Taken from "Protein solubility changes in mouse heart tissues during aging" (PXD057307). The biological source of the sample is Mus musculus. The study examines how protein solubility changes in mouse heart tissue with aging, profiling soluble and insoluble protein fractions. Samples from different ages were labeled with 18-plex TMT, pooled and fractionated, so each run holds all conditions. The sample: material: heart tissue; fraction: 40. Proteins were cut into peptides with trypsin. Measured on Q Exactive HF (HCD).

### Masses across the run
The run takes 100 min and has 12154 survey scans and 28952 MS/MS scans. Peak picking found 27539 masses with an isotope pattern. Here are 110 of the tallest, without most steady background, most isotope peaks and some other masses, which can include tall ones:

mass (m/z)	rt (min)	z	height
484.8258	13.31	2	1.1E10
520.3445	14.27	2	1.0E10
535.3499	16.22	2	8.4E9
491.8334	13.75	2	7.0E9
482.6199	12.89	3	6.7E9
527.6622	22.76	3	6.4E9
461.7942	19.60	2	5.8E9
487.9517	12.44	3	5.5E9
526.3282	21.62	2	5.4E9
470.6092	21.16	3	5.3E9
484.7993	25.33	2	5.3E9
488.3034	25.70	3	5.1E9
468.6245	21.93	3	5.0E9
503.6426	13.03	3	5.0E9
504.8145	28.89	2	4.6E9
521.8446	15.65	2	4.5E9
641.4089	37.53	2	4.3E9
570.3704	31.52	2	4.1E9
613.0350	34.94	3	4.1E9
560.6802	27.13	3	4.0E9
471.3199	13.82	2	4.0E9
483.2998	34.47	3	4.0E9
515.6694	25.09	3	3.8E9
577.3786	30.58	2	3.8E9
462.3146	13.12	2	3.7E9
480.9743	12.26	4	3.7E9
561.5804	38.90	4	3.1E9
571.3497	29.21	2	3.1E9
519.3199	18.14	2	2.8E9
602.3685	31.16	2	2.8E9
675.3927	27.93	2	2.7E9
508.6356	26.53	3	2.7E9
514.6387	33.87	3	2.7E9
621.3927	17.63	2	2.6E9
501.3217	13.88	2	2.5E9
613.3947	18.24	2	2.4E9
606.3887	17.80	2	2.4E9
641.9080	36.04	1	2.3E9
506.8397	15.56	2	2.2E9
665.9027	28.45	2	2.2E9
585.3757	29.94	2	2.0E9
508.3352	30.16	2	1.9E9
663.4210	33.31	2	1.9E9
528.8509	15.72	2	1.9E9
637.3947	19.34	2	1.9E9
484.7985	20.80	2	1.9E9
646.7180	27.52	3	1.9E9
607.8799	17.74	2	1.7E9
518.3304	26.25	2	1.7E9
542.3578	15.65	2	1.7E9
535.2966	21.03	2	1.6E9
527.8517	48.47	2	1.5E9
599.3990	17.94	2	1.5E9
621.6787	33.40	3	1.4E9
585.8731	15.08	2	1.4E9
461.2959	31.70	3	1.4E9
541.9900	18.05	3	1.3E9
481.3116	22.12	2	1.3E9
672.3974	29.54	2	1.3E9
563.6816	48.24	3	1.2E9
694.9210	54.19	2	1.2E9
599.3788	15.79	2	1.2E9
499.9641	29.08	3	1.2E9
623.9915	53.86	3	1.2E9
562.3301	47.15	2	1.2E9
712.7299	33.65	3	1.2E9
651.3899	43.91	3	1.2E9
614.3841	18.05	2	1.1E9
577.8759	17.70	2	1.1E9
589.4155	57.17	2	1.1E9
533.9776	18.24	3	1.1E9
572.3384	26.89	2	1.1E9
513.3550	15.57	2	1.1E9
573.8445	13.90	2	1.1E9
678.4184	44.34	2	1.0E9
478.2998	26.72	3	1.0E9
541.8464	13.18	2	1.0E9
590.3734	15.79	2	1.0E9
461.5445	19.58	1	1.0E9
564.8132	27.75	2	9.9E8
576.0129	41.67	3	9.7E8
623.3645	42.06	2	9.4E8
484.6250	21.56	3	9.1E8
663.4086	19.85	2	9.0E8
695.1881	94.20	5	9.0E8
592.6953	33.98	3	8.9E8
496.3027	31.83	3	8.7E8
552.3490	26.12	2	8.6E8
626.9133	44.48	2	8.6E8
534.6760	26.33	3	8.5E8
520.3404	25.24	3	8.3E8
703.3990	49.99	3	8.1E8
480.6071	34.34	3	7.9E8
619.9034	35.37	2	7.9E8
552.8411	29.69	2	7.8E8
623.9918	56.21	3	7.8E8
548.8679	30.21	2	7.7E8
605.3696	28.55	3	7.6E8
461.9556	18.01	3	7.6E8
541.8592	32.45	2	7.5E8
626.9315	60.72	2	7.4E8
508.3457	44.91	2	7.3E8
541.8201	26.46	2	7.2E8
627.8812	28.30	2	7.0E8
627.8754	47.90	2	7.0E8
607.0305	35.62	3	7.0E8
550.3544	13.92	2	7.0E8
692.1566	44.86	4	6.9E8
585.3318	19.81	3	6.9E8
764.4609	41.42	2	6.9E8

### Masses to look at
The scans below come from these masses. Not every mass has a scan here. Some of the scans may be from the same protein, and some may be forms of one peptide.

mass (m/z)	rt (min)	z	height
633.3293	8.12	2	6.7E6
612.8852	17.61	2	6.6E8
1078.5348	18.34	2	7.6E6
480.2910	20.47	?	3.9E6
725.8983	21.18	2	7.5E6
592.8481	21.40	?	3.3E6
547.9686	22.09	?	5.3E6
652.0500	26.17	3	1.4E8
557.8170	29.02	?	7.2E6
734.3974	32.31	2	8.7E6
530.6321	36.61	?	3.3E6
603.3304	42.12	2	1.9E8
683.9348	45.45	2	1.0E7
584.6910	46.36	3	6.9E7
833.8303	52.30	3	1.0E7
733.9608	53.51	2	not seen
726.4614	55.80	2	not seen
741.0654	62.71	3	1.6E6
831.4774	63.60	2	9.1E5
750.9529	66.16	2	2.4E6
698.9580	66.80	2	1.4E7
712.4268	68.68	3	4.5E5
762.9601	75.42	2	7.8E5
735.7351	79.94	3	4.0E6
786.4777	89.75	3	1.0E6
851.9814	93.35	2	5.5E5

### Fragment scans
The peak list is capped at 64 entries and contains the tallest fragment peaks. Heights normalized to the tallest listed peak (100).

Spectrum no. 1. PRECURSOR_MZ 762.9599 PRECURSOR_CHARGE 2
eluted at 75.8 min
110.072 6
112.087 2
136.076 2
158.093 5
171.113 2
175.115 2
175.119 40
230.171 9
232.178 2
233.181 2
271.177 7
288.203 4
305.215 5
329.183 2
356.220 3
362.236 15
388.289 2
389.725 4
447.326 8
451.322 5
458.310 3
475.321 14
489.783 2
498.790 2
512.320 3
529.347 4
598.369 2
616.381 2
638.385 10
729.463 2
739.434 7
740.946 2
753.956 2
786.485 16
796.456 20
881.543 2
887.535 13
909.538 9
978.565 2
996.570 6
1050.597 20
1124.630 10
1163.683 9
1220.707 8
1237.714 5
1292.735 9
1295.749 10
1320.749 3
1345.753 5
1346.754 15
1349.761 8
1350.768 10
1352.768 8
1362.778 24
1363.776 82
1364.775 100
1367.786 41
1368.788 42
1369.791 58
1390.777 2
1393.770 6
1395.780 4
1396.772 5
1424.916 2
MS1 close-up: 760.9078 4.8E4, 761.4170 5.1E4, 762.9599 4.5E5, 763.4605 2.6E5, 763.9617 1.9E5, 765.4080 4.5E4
Putative peptide: (+304.21)-GIYTGLSAGLLR (prob. 99%)
Source protein: Mitochondrial 2-oxoglutarate/malate carrier protein (Slc25a11, Q9CR62)
Peak assignments: y1 = 175.119, y2 = 288.203, y4 = 458.310, y5 = 529.347, y6 = 616.381, y7 = 729.463, y8 = 786.485, y9 = 887.535, y10 = 1050.597, y11 = 1163.683, b1 = 362.236, b2 = 475.321, b3 = 638.385, b4 = 739.434, b5 = 796.456, b6 = 909.538, b7 = 996.570, b9 = 1124.630, b10 = 1237.714, y1-17 = 158.093, y2-17 = 271.177, y5-17 = 512.320, y6-18 = 598.369, b7-18 = 978.565, a2 = 447.326, a6 = 881.543, parent-18(2+) = 753.956, int GLSA = 329.183, imm R-17 = 112.087, imm Y = 136.076, whole tag = 305.215

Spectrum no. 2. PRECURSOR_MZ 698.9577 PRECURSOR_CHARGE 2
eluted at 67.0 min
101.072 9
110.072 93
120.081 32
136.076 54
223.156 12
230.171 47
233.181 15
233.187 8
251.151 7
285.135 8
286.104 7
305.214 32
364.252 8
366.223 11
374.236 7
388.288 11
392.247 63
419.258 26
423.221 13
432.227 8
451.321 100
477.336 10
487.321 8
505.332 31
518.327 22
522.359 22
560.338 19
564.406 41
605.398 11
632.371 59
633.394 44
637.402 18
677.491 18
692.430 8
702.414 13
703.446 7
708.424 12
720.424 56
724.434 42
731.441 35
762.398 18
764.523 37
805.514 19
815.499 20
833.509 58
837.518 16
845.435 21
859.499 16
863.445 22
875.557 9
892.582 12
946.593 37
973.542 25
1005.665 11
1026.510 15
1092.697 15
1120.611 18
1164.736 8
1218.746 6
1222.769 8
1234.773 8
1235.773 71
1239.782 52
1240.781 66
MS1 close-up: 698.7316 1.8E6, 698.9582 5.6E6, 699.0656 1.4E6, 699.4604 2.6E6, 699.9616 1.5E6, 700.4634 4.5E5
Putative peptide: (+304.21)-SLQSLLK(+304.21) (prob. 99%)
Source protein: Myosin-7 (Myh7, Q91Z83)
Peak assignments: y1 = 451.321, y2 = 564.406, y3 = 677.491, y4 = 764.523, y5 = 892.582, y6 = 1005.665, b1 = 392.247, b2 = 505.332, b3 = 633.394, b4 = 720.424, b5 = 833.509, b6 = 946.593, y5-17 = 875.557, b2-18 = 487.321, b4-18 = 702.414, b5-18 = 815.499, a1 = 364.252, a2 = 477.336, a3 = 605.398, a4 = 692.430, a5 = 805.514, imm Q = 101.072, whole tag = 305.214

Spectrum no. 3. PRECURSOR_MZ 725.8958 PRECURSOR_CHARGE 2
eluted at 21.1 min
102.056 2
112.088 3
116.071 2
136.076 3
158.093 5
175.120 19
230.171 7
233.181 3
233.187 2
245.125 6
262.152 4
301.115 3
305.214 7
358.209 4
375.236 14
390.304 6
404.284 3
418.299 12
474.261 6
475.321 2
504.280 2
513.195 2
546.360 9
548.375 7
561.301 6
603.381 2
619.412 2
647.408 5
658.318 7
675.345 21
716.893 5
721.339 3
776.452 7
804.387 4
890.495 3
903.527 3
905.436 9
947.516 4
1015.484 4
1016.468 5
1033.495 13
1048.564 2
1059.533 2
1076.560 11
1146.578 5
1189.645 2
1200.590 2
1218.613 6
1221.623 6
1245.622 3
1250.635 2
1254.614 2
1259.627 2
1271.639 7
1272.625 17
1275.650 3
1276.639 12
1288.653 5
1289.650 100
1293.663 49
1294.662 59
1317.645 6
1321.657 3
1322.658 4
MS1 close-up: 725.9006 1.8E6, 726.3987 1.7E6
Putative peptide: (+304.21)-LQTENGELSR (prob. 99%)
Source protein: Myosin-7 (Myh7, Q91Z83)
Peak assignments: y1 = 175.120, y2 = 262.152, y3 = 375.236, y4 = 504.280, y5 = 561.301, y6 = 675.345, y7 = 804.387, y8 = 905.436, y9 = 1033.495, b1 = 418.299, b2 = 546.360, b3 = 647.408, b4 = 776.452, b5 = 890.495, b6 = 947.516, b7 = 1076.560, b8 = 1189.645, y1-17 = 158.093, y2-17 = 245.125, y3-17 = 358.209, y6-17 = 658.318, y9-18 = 1015.484, y9-17 = 1016.468, b7-17 = 1059.533, a1 = 390.304, a3 = 619.412, a7 = 1048.564, parent-18(2+) = 716.893, int ENG = 301.115, imm E = 102.056, imm R-17 = 112.088, whole tag = 305.214

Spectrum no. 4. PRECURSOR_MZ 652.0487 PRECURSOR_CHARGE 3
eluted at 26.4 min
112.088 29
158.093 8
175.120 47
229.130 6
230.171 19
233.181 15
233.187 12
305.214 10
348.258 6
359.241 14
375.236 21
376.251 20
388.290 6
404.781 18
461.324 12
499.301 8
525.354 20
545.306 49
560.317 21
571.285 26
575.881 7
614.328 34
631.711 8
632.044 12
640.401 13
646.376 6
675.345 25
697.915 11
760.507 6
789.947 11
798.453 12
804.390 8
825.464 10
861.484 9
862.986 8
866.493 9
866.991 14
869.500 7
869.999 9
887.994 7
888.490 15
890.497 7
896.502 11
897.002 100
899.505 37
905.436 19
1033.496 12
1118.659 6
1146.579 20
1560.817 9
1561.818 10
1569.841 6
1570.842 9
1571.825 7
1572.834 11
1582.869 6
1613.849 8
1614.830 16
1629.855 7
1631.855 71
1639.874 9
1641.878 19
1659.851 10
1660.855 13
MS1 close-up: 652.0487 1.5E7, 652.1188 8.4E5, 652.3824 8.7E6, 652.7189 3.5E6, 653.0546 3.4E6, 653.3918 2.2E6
Relative to scan 3, this peptide measures about 503.35 Da heavier. Recurring here: that scan's y1, y3, y6, y7, y8 and y9.
Putative peptide: (+304.21)-AK(+304.21)LQTENGELSR (prob. 99%)
Source protein: Myosin-7 (Myh7, Q91Z83)
Peak assignments: y1 = 175.120, y3 = 375.236, y6 = 675.345, y7 = 804.390, y8 = 905.436, y9 = 1033.496, y10 = 1146.579, y11(2+) = 789.947, b1 = 376.251, b2(2+) = 404.781, b3(2+) = 461.324, b4(2+) = 525.354, b5(2+) = 575.881, b6(2+) = 640.401, y1-17 = 158.093, a1 = 348.258, parent-17(3+) = 646.376, imm R-17 = 112.088, whole tag = 305.214

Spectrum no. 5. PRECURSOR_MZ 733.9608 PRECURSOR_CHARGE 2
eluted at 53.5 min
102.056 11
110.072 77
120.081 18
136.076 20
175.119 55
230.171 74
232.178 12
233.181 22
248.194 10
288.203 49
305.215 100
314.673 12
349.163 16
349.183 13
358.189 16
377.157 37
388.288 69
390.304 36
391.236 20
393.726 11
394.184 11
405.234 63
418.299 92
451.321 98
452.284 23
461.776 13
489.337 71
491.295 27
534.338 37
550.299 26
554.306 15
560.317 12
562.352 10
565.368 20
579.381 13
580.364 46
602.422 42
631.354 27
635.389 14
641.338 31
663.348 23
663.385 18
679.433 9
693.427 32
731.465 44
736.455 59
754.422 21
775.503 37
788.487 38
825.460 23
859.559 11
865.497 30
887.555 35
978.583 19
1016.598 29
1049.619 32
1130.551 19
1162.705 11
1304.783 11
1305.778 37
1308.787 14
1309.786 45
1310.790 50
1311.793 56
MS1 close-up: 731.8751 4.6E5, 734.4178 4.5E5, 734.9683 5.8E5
Putative peptide: (+304.21)-LALEGVEK(+304.21) (prob. 99%)
Source protein: Microtubule-associated protein RP/EB family member 2 (Mapre2, Q8R001)
Peak assignments: y1 = 451.321, y2 = 580.364, y3 = 679.433, y4 = 736.455, y5 = 865.497, y6 = 978.583, y7 = 1049.619, b1 = 418.299, b2 = 489.337, b3 = 602.422, b4 = 731.465, b5 = 788.487, b6 = 887.555, b7 = 1016.598, y2-18 = 562.352, a1 = 390.304, a6 = 859.559, imm E = 102.056, whole tag = 305.215

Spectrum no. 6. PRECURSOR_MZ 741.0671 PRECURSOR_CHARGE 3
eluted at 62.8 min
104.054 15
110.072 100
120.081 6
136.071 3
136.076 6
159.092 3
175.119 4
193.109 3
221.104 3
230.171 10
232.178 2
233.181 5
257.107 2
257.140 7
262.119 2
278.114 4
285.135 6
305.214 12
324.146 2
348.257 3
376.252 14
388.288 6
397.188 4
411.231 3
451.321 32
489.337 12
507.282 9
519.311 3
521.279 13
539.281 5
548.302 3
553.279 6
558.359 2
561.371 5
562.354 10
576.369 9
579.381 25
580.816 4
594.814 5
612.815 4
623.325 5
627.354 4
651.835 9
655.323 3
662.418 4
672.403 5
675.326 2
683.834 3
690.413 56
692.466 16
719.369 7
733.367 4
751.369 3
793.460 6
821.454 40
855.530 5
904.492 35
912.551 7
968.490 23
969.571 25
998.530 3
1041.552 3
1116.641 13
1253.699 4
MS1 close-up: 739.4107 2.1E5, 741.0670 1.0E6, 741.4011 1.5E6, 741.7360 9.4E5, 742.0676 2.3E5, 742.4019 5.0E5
Putative peptide: (+304.21)-ALSNMM(+15.99)HFGGYIQK(+304.21) (prob. 99%)
Source protein: Troponin T, cardiac muscle (Tnnt2, P50752)
Peak assignments: y1 = 451.321, y2 = 579.381, y3 = 692.466, y4 = 855.530, y5 = 912.551, y6 = 969.571, y7 = 1116.641, y8 = 1253.699, y8(2+) = 627.354, b1 = 376.252, b2 = 489.337, b3 = 576.369, b4 = 690.413, b5 = 821.454, b6 = 968.490, b7(2+) = 553.279, b9(2+) = 655.323, b10(2+) = 683.834, y2-18 = 561.371, y2-17 = 562.354, b3-18 = 558.359, b4-18 = 672.403, b6-64 = 904.492, b7-64 = 1041.552, b10-17(2+) = 675.326, a1 = 348.257, a4 = 662.418, a5 = 793.460, int HF-28 = 257.140, int FGG = 262.119, int GGY = 278.114, int HF = 285.135, imm M = 104.054, imm H = 110.072, imm F = 120.081, imm Y = 136.076, whole tag = 305.214

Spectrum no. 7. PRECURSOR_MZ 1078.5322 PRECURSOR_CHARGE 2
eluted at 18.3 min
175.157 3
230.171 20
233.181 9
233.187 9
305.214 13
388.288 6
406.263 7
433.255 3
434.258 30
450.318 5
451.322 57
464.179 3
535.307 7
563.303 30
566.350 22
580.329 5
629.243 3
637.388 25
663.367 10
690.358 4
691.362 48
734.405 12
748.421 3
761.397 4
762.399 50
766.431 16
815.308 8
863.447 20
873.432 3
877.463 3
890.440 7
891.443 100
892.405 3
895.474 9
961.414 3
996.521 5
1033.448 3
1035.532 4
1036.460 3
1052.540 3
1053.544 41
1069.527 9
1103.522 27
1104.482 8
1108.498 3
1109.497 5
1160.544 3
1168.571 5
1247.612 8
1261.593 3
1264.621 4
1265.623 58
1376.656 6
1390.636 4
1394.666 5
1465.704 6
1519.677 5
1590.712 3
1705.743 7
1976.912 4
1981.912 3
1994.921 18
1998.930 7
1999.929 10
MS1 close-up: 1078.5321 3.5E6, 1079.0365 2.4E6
Putative peptide: (+304.21)-EEQAEPDGTEEADK(+304.21) (prob. 99%)
Source protein: Myosin-7 (Myh7, Q91Z83)
Peak assignments: y1 = 451.322, y2 = 566.350, y3 = 637.388, y4 = 766.431, y5 = 895.474, y6 = 996.521, y7 = 1053.544, y8 = 1168.571, y9 = 1265.623, y10 = 1394.666, y11 = 1465.704, b1 = 434.258, b2 = 563.303, b3 = 691.362, b4 = 762.399, b5 = 891.443, b7 = 1103.522, b8 = 1160.544, b9 = 1261.593, b10 = 1390.636, b11 = 1519.677, b12 = 1590.712, b13 = 1705.743, y4-18 = 748.421, y5-18 = 877.463, y7-18 = 1035.532, y9-18 = 1247.612, y10-18 = 1376.656, b5-18 = 873.432, a1 = 406.263, a2 = 535.307, a3 = 663.367, a4 = 734.405, a5 = 863.447, parent-18(2+) = 1069.527, int PDGTEE = 629.243, whole tag = 305.214

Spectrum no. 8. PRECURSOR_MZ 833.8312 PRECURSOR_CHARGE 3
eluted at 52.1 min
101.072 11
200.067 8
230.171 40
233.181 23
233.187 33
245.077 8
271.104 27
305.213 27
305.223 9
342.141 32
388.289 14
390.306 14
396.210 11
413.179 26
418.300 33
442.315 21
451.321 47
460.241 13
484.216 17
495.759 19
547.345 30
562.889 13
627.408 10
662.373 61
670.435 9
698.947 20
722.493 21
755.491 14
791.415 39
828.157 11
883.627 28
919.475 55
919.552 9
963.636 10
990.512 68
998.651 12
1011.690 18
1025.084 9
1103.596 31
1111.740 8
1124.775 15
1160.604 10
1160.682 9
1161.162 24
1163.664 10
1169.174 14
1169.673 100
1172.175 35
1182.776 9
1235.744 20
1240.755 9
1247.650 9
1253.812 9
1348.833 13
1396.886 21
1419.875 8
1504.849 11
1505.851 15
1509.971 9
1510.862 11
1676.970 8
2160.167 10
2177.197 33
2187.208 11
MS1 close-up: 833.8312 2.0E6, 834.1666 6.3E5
Putative peptide: (+304.21)-IEDEQALGSQLQK(+304.21)K(+304.21) (prob. 99%)
Source protein: Myosin-7 (Myh7, Q91Z83)
Peak assignments: y1 = 451.321, y2 = 883.627, y2(2+) = 442.315, y3 = 1011.690, y4 = 1124.775, y4(2+) = 562.889, y6(2+) = 670.435, y7 = 1396.886, y7(2+) = 698.947, y8 = 1509.971, y8(2+) = 755.491, y11(2+) = 919.552, b1 = 418.300, b2 = 547.345, b3 = 662.373, b4 = 791.415, b5 = 919.475, b6 = 990.512, b7 = 1103.596, b9 = 1247.650, b13(2+) = 1025.084, a1 = 390.306, parent-17(3+) = 828.157, int ED = 245.077, imm Q = 101.072, whole tag = 305.213

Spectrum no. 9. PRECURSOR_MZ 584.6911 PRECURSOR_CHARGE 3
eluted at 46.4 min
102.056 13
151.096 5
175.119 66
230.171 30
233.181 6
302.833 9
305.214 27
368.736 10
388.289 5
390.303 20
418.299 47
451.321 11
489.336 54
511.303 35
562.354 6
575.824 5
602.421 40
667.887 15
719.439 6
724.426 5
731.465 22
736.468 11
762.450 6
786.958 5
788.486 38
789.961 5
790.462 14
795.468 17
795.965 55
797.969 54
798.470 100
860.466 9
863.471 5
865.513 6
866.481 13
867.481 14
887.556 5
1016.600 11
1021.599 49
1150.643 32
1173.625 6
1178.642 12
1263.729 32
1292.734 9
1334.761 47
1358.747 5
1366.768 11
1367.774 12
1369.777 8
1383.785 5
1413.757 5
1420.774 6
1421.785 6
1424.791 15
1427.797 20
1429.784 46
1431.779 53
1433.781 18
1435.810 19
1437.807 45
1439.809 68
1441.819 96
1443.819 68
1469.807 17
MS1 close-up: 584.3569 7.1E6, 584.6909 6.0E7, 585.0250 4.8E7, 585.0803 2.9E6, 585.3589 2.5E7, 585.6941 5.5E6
Relative to scan 5, this peptide measures about 285.14 Da heavier. The peaks in common include scan 5's b1, b2, b3, b4, b5, b6 and b7. Shifted by that mass: scan 5's y1 to 736.468 (y3 here), y2 to 865.513 (y4 here), y4 to 1021.599 (y6 here), y5 to 1150.643 (y7 here), y6 to 1263.729 (y8 here).
Putative peptide: (+304.21)-LALEGVEK(+304.21)ER (prob. 99%)
Source protein: Microtubule-associated protein RP/EB family member 2 (Mapre2, Q8R001)
Peak assignments: y1 = 175.119, y3 = 736.468, y3(2+) = 368.736, y4 = 865.513, y6 = 1021.599, y6(2+) = 511.303, y7 = 1150.643, y7(2+) = 575.824, y8 = 1263.729, y9 = 1334.761, y9(2+) = 667.887, b1 = 418.299, b2 = 489.336, b3 = 602.421, b4 = 731.465, b5 = 788.486, b6 = 887.556, b7 = 1016.600, y3-17 = 719.439, a1 = 390.303, int VEK(+304.21)E = 790.462, imm E = 102.056, whole tag = 305.214

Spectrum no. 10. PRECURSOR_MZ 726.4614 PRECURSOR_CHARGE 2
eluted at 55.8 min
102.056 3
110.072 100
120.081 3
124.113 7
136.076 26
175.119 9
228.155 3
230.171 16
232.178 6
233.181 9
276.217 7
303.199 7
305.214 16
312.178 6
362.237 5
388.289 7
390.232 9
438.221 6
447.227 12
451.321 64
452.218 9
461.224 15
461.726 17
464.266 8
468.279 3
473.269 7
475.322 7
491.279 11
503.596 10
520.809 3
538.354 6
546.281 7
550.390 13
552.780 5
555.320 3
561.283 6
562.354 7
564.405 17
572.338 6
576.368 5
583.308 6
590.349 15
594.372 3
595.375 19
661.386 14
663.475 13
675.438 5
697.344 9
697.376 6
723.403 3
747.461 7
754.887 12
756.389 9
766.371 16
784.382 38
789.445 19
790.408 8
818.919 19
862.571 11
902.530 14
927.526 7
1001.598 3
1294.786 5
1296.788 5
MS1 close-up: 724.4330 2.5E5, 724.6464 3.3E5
Putative peptide: (+304.21)-EVGAQLVK(+304.21) (prob. 60%); or (+304.21)-EGVAQLVK(+304.21) (prob. 5%); or other (prob. 35%)
Two adjacent residues could be the other way round.
Source protein: SCP2 sterol-binding domain-containing protein 1 (Scp2d1, Q9DAH1), if the peptide is right
Peak assignments, assuming the first: y1 = 451.321, y2 = 550.390, y3 = 663.475, y5 = 862.571, b3 = 590.349, b4 = 661.386, b5 = 789.445, b6 = 902.530, b7 = 1001.598, b3-18 = 572.338, a3 = 562.354, imm E = 102.056, whole tag = 305.214

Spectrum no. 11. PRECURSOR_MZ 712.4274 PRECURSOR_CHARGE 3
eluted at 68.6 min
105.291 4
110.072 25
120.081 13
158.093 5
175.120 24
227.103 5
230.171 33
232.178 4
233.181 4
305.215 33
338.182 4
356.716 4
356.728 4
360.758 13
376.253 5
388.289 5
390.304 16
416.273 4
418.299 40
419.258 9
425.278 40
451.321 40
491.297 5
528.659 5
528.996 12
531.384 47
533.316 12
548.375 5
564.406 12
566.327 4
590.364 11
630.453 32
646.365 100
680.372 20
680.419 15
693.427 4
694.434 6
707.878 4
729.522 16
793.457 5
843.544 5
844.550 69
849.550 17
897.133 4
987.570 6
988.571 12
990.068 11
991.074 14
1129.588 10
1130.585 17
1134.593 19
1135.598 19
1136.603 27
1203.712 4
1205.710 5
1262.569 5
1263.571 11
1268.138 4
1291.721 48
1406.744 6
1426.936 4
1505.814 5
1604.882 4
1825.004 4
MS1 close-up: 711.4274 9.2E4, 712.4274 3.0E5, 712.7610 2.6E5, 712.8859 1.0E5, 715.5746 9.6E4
Putative peptide: (+304.21)-LLVVDPETDERLK(+304.21) (prob. 99%)
Source protein: Na(+)/H(+) exchange regulatory cofactor NHE-RF1 (Nherf1, P70441)
Peak assignments: y1 = 451.321, y2 = 564.406, y3(2+) = 360.758, y4 = 849.550, y4(2+) = 425.278, y6(2+) = 533.316, y8 = 1291.721, y8(2+) = 646.365, y9 = 1406.744, y10 = 1505.814, y11 = 1604.882, b1 = 418.299, b2 = 531.384, b3 = 630.453, b4 = 729.522, b5 = 844.550, y4-18(2+) = 416.273, a1 = 390.304, int PE = 227.103, whole tag = 305.215

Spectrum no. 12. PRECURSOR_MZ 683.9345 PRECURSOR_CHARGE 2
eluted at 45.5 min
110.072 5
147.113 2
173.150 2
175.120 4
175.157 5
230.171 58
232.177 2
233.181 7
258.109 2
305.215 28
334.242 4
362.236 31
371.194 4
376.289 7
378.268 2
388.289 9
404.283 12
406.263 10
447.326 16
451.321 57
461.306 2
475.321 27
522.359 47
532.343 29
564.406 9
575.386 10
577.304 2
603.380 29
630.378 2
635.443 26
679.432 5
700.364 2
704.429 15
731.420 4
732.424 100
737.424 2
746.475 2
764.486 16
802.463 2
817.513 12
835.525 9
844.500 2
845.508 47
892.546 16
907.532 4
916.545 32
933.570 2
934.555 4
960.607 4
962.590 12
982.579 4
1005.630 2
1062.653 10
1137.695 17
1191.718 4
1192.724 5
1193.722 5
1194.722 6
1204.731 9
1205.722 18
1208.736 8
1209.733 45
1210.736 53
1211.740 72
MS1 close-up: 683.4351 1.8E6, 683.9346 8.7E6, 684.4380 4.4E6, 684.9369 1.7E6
Putative peptide: (+304.21)-GLGAEIAK(+304.21) (prob. 99%)
Source protein: SUMO-activating enzyme subunit 1 (Sae1, Q9R1T2)
Peak assignments: y1 = 451.321, y2 = 522.359, y3 = 635.443, y4 = 764.486, y5 = 835.525, y6 = 892.546, y7 = 1005.630, b1 = 362.236, b2 = 475.321, b3 = 532.343, b4 = 603.380, b5 = 732.424, b6 = 845.508, b7 = 916.545, y4-18 = 746.475, y5-18 = 817.513, a1 = 334.242, a2 = 447.326, a4 = 575.386, a5 = 704.429, int GAE = 258.109, int LGAE = 371.194, whole tag = 305.215

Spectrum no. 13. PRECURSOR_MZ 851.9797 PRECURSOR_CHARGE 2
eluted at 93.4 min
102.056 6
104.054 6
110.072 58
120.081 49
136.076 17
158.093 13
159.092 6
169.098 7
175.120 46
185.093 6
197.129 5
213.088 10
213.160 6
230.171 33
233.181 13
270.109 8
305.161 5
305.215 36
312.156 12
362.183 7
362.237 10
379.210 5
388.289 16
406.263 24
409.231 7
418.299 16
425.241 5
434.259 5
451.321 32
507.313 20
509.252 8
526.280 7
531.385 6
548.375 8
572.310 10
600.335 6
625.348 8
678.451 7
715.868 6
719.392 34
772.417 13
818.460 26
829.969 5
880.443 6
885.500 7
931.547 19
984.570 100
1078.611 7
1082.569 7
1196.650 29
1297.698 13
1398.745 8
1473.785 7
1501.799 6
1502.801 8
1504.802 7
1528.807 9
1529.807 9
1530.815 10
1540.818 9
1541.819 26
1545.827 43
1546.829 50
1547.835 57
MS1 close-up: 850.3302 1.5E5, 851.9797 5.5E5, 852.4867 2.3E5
Putative peptide: (+304.21)-TTPDVIFVFGFR (prob. 99%)
Source protein: Small ribosomal subunit protein eS24 (Rps24, P62849)
Peak assignments: y1 = 175.120, y3 = 379.210, y4 = 526.280, y5 = 625.348, y6 = 772.417, y7 = 885.500, y8 = 984.570, y10 = 1196.650, y11 = 1297.698, b1 = 406.263, b2 = 507.313, b4 = 719.392, b5 = 818.460, b6 = 931.547, b7 = 1078.611, y1-17 = 158.093, y2-17 = 305.161, y3-17 = 362.183, y4-17 = 509.252, y9-17 = 1082.569, int PD-28 = 185.093, int PD = 213.088, int VI = 213.160, int PDV = 312.156, int PDVI = 425.241, int PDVIF = 572.310, imm F = 120.081, whole tag = 305.215

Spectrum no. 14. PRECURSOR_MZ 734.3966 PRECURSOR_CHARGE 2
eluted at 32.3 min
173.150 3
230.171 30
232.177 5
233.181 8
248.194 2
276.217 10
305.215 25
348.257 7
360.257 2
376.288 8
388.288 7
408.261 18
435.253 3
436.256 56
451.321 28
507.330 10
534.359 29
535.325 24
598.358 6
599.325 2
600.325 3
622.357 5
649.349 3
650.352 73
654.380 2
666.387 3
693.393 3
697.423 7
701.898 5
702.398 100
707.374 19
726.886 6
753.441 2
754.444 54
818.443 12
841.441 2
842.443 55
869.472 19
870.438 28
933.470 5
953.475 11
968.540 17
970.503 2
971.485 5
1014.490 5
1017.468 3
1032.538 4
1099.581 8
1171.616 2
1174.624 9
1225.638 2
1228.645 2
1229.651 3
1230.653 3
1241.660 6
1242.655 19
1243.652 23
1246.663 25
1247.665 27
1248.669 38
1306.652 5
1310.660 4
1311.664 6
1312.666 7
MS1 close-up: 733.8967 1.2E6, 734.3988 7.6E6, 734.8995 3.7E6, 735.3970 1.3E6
Putative peptide: (+304.21)-MVDGYM(+15.99)K(+304.21) (prob. 99%)
Source protein: Histone-lysine N-methyltransferase Smyd1 (Smyd1, P97443)
Peak assignments: y1 = 451.321, y2 = 598.358, y4 = 818.443, y5 = 933.470, y6 = 1032.538, b1 = 436.256, b2 = 535.325, b3 = 650.352, b4 = 707.374, b5 = 870.438, b6 = 1017.468, y2-64 = 534.359, y3-64 = 697.423, y4-64 = 754.444, y5-64 = 869.472, y6-64 = 968.540, b6-64 = 953.475, a1 = 408.261, a2 = 507.330, a3 = 622.357, a5 = 842.443, parent-64(2+) = 702.398, whole tag = 305.215

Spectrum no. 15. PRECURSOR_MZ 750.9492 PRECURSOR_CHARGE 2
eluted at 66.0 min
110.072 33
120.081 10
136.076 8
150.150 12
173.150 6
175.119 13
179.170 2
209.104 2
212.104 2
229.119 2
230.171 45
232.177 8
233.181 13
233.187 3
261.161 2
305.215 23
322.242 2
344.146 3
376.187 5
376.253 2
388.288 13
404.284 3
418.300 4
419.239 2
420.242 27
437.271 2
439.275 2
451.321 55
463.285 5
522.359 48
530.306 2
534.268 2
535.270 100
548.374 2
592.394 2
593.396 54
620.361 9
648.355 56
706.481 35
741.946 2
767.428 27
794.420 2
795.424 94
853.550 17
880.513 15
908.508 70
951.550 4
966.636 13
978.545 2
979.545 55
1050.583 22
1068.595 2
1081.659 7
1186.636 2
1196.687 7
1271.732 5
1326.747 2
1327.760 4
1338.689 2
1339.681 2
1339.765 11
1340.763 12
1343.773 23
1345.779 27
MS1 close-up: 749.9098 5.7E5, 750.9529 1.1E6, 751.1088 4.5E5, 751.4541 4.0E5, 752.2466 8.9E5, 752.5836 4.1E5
Putative peptide: (+304.21)-DDLFLAAK(+304.21) (prob. 99%)
Source protein: Histone-lysine N-methyltransferase Smyd1 (Smyd1, P97443)
Peak assignments: y1 = 451.321, y2 = 522.359, y3 = 593.396, y4 = 706.481, y5 = 853.550, y6 = 966.636, y7 = 1081.659, b1 = 420.242, b2 = 535.270, b3 = 648.355, b4 = 795.424, b5 = 908.508, b6 = 979.545, b7 = 1050.583, a3 = 620.361, a4 = 767.428, a5 = 880.513, a6 = 951.550, parent-18(2+) = 741.946, int DL = 229.119, int LF = 261.161, int DLF = 376.187, imm F = 120.081, whole tag = 305.215

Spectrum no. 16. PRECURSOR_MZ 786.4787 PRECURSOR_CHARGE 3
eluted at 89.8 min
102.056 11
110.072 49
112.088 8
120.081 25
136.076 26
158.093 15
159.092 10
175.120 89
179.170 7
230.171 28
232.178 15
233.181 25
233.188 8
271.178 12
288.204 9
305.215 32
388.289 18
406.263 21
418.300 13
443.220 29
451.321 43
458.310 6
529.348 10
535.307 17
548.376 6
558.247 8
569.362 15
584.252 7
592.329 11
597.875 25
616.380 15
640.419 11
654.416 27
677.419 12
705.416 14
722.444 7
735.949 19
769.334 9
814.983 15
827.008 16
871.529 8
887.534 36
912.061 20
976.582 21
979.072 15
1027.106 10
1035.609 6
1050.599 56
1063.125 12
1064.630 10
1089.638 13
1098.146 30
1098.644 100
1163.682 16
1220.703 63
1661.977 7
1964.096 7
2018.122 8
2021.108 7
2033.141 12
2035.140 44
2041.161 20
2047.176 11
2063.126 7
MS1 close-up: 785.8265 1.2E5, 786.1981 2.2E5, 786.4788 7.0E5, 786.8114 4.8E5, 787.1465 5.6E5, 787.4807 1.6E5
Compared with scan 1, this peptide measures about 832.51 Da heavier. Recurring here: that scan's y1, y2, y4, y5, y6, y9, y10 and y11.
Putative peptide: (+304.21)-TEGLK(+304.21)GIYTGLSAGLLR (prob. 99%)
Source protein: Mitochondrial 2-oxoglutarate/malate carrier protein (Slc25a11, Q9CR62)
Peak assignments: y1 = 175.120, y2 = 288.204, y4 = 458.310, y5 = 529.348, y6 = 616.380, y9 = 887.534, y10 = 1050.599, y11 = 1163.682, y12 = 1220.703, y13(2+) = 827.008, y15(2+) = 912.061, y16(2+) = 976.582, b1 = 406.263, b2 = 535.307, b3 = 592.329, b4 = 705.416, b5(2+) = 569.362, b6(2+) = 597.875, b7(2+) = 654.416, b8(2+) = 735.949, b10(2+) = 814.983, b11(2+) = 871.529, b14(2+) = 979.072, b15(2+) = 1035.609, y1-17 = 158.093, y2-17 = 271.178, b15-17(2+) = 1027.106, a4 = 677.419, imm E = 102.056, imm R-17 = 112.088, imm Y = 136.076, whole tag = 305.215

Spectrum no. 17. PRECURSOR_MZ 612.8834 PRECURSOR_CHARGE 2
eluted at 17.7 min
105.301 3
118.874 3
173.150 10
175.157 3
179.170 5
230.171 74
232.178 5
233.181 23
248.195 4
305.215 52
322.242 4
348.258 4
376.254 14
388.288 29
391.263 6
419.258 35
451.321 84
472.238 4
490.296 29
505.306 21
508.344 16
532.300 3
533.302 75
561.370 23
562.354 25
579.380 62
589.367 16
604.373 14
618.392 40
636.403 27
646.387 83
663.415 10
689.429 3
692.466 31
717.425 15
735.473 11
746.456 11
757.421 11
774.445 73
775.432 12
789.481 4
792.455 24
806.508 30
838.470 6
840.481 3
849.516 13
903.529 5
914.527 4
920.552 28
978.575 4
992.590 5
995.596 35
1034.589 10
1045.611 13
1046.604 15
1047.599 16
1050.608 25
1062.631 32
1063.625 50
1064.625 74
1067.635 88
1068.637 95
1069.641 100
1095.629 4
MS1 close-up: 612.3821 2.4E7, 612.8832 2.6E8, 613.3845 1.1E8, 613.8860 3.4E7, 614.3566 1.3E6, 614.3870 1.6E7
Putative peptide: (+304.21)-ANVGAGK(+304.21) (prob. 99%)
Source protein: Small ribosomal subunit protein eS24 (Rps24, P62849)
Peak assignments: y1 = 451.321, y2 = 508.344, y3 = 579.380, y4 = 636.403, y5 = 735.473, y6 = 849.516, b1 = 376.254, b2 = 490.296, b3 = 589.367, b4 = 646.387, b5 = 717.425, b6 = 774.445, y3-17 = 562.354, y4-18 = 618.392, b6-17 = 757.421, a1 = 348.258, a3 = 561.370, a5 = 689.429, a6 = 746.456, parent-17(2+) = 604.373, whole tag = 305.215

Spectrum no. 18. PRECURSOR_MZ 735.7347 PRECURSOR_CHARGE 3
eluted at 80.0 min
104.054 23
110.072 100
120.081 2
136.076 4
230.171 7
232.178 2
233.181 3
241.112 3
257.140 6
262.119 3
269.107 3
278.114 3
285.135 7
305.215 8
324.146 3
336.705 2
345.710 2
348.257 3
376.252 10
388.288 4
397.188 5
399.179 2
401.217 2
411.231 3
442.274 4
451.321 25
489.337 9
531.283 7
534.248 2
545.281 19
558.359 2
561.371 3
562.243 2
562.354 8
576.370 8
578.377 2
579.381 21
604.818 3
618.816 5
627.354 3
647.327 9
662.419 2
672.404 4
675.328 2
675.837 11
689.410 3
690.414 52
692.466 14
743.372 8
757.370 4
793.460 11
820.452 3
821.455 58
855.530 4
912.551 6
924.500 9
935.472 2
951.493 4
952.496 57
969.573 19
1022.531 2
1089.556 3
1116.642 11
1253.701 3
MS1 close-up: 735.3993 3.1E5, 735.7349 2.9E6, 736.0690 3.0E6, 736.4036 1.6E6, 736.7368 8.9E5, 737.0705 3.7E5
Relative to scan 6, this peptide measures about 16.00 Da lighter. Shared peaks include scan 6's y2, y3, y4, y5, y6, y7, y8 and y8(2+). Shifted by that mass, divided by the ion's charge: scan 6's b6 to 952.496, b7(2+) to 545.281, b9(2+) to 647.327, b10(2+) to 675.837.
Putative peptide: (+304.21)-ALSNMMHFGGYIQK(+304.21) (prob. 99%)
Source protein: Troponin T, cardiac muscle (Tnnt2, P50752)
Peak assignments: y1 = 451.321, y2 = 579.381, y3 = 692.466, y4 = 855.530, y5 = 912.551, y6 = 969.573, y7 = 1116.642, y8 = 1253.701, y8(2+) = 627.354, b1 = 376.252, b2 = 489.337, b3 = 576.370, b4 = 690.414, b5 = 821.455, b6 = 952.496, b7 = 1089.556, b7(2+) = 545.281, b8(2+) = 618.816, b9(2+) = 647.327, b10(2+) = 675.837, b11(2+) = 757.370, y2-18 = 561.371, y2-17 = 562.354, b3-18 = 558.359, b4-18 = 672.404, b6-17 = 935.472, a1 = 348.257, a4 = 662.419, a5 = 793.460, a6 = 924.500, int MH-28 = 241.112, int HF-28 = 257.140, int FGG = 262.119, int MH = 269.107, int GGY = 278.114, int HF = 285.135, int HFGG = 399.179, imm M = 104.054, imm H = 110.072, imm F = 120.081, imm Y = 136.076, whole tag = 305.215

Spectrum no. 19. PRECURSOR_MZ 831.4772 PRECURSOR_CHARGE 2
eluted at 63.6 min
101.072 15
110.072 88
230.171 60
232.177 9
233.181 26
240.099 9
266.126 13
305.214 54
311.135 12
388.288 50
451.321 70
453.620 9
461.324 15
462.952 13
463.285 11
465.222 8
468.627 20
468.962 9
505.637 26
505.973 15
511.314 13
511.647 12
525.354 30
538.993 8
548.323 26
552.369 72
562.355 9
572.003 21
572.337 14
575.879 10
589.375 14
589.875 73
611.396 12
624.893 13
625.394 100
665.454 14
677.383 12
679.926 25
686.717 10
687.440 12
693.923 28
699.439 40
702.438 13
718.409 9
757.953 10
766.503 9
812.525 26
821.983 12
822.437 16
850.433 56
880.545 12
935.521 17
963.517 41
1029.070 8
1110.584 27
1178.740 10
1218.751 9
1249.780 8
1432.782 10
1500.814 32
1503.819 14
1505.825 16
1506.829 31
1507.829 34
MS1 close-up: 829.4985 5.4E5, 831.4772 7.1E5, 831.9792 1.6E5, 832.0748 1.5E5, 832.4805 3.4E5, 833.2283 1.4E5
Putative peptide: (+42.01)-MDEK(+304.21)LFTK(+304.21) (prob. 98%)
Source protein: Serine/threonine-protein phosphatase 2A catalytic subunit alpha isoform (Ppp2ca, P63330)
Peak assignments: y1 = 451.321, y2 = 552.369, y3 = 699.439, y4 = 812.525, y6(2+) = 687.440, b4 = 850.433, b5 = 963.517, b6 = 1110.584, a4 = 822.437, a5 = 935.521, int DEK(+304.21) = 677.383, whole tag = 305.214

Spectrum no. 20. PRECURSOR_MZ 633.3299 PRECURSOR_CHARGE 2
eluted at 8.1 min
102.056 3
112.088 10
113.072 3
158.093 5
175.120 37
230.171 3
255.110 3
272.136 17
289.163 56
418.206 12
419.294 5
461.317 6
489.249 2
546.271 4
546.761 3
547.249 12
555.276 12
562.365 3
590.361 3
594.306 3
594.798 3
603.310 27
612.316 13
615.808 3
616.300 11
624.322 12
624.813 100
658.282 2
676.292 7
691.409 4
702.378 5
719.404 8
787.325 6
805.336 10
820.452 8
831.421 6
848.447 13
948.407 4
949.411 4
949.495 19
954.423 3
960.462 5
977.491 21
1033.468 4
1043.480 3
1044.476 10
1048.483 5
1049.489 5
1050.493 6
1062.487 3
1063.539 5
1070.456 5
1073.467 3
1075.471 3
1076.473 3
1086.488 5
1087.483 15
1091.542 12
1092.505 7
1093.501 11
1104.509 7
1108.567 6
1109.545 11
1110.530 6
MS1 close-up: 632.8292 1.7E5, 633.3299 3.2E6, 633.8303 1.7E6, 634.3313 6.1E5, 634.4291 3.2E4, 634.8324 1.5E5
Putative peptide: (+304.21)-REEEENR (prob. 90%)
Source protein: Troponin T, cardiac muscle (Tnnt2, P50752) (or a close relative)
Peak assignments: y1 = 175.120, y2 = 289.163, y3 = 418.206, y4 = 547.249, y5 = 676.292, y6 = 805.336, b1 = 461.317, b2 = 590.361, b3 = 719.404, b4 = 848.447, b5 = 977.491, b5(2+) = 489.249, b6 = 1091.542, b6(2+) = 546.271, y1-17 = 158.093, y2-17 = 272.136, y5-18 = 658.282, y6-18 = 787.325, b3-17 = 702.378, b4-17 = 831.421, b5-17 = 960.462, a2 = 562.365, a3 = 691.409, a4 = 820.452, a5 = 949.495, a6 = 1063.539, parent-18(2+) = 624.322, parent-17(2+) = 624.813, imm E = 102.056, imm R-17 = 112.088

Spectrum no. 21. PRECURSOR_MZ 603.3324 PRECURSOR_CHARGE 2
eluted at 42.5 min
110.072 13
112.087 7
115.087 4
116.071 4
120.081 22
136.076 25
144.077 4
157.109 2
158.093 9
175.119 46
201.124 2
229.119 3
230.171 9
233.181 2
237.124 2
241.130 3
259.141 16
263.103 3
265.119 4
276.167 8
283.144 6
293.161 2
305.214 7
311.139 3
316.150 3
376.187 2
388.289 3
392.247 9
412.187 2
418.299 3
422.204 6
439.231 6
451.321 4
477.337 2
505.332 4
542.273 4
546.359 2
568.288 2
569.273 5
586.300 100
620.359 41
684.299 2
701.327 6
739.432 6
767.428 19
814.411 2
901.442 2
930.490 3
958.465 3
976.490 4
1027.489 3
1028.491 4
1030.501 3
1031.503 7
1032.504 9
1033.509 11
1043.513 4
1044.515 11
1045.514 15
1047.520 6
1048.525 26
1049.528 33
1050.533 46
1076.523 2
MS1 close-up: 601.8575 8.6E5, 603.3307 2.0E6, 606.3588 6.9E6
Putative peptide: (+304.21)-SLDFYTR (prob. 99%)
Source protein: Lactoylglutathione lyase (Glo1, Q9CPU0)
Peak assignments: y1 = 175.119, y2 = 276.167, y3 = 439.231, y4 = 586.300, y5 = 701.327, y6 = 814.411, b1 = 392.247, b2 = 505.332, b3 = 620.359, b4 = 767.428, b5 = 930.490, y1-18 = 157.109, y1-17 = 158.093, y2-17 = 259.141, y3-17 = 422.204, y4-18 = 568.288, y4-17 = 569.273, y5-17 = 684.299, a2 = 477.337, a4 = 739.432, int LD-28 = 201.124, int LD = 229.119, int YT-28 = 237.124, int DF = 263.103, int YT = 265.119, int FY-28 = 283.144, int FY = 311.139, int LDF = 376.187, int FYT = 412.187, imm R-17 = 112.087, imm F = 120.081, imm Y = 136.076, whole tag = 305.214

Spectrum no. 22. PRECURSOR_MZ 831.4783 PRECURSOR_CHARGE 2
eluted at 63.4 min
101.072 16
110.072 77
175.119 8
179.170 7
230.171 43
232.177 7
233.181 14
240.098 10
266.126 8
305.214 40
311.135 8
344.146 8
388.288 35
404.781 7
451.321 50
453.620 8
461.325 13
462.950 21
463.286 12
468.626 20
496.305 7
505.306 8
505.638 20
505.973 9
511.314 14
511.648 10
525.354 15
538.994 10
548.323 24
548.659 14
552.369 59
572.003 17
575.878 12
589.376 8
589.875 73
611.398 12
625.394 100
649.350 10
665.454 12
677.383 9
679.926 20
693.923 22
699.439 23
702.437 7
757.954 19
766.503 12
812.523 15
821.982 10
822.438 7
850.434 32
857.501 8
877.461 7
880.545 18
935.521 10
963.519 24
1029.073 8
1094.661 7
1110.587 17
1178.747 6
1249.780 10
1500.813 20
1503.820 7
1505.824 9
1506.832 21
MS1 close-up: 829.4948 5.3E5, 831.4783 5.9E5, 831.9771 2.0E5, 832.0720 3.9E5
Same precursor as scan 19 and at about the same time. The peaks in common include that scan's b4, b5, b6, y1, y2, y3 and y4.
Putative peptide: (+42.01)-MDEK(+304.21)LFTK(+304.21) (prob. 95%)
Source protein: Serine/threonine-protein phosphatase 2A catalytic subunit alpha isoform (Ppp2ca, P63330)
Peak assignments: y1 = 451.321, y2 = 552.369, y3 = 699.439, y4 = 812.523, b4 = 850.434, b5 = 963.519, b6 = 1110.587, a4 = 822.438, a5 = 935.521, whole tag = 305.214

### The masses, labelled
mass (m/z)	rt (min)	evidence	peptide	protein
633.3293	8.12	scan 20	(+304.21)-REEEENR	Tnnt2 (or a close relative)
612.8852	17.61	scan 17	(+304.21)-ANVGAGK(+304.21)	Rps24
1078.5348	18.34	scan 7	(+304.21)-EEQAEPDGTEEADK(+304.21)	Myh7
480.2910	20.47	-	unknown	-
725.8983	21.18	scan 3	(+304.21)-LQTENGELSR	Myh7
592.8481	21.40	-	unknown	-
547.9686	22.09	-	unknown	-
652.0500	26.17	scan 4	(+304.21)-AK(+304.21)LQTENGELSR	Myh7
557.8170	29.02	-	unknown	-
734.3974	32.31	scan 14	(+304.21)-MVDGYM(+15.99)K(+304.21)	Smyd1
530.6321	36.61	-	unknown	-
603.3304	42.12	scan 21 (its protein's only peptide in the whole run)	(+304.21)-SLDFYTR	Glo1 (rests on one peptide)
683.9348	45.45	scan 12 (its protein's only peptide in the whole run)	(+304.21)-GLGAEIAK(+304.21)	Sae1 (rests on one peptide)
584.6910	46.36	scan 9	(+304.21)-LALEGVEK(+304.21)ER	Mapre2
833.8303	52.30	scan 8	(+304.21)-IEDEQALGSQLQK(+304.21)K(+304.21)	Myh7
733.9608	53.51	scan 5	(+304.21)-LALEGVEK(+304.21)	Mapre2
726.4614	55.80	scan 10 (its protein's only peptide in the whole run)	(+304.21)-EVGAQLVK(+304.21) (uncertain)	Scp2d1, if the peptide is right (rests on one peptide)
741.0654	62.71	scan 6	(+304.21)-ALSNMM(+15.99)HFGGYIQK(+304.21)	Tnnt2
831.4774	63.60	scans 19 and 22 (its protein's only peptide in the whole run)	(+42.01)-MDEK(+304.21)LFTK(+304.21)	Ppp2ca (rests on one peptide)
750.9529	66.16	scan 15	(+304.21)-DDLFLAAK(+304.21)	Smyd1
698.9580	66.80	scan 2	(+304.21)-SLQSLLK(+304.21)	Myh7
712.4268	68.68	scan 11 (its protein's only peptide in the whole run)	(+304.21)-LLVVDPETDERLK(+304.21)	Nherf1 (rests on one peptide)
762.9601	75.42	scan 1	(+304.21)-GIYTGLSAGLLR	Slc25a11
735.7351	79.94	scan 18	(+304.21)-ALSNMMHFGGYIQK(+304.21)	Tnnt2
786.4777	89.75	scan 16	(+304.21)-TEGLK(+304.21)GIYTGLSAGLLR	Slc25a11
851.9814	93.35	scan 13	(+304.21)-TTPDVIFVFGFR	Rps24

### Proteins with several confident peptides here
- Scans 1 and 16: 2 peptides of Mitochondrial 2-oxoglutarate/malate carrier protein (Slc25a11, Q9CR62). These scans cover residues 74-90 of its 314 residues.
- Scans 2, 3, 4, 7 and 8: 5 peptides of Myosin-7 (Myh7, Q91Z83). These scans cover residues 370-383, 1094-1107, 1278-1289 and 1645-1651 of its 1935 residues.
- Scans 5 and 9: 2 peptides of Microtubule-associated protein RP/EB family member 2 (Mapre2, Q8R001). These scans cover residues 255-264 of its 326 residues.
- Scans 6, 18 and 20: 2 peptides of Troponin T, cardiac muscle (Tnnt2, P50752). These scans cover residues 172-178 and 190-203 of its 301 residues. 1 of the peptides could also come from a close relative.
- Scans 13 and 17: 2 peptides of Small ribosomal subunit protein eS24 (Rps24, P62849). These scans cover residues 50-61 and 123-129 of its 133 residues.
- Scans 14 and 15: 2 peptides of Histone-lysine N-methyltransferase Smyd1 (Smyd1, P97443). These scans cover residues 285-292 and 377-383 of its 490 residues.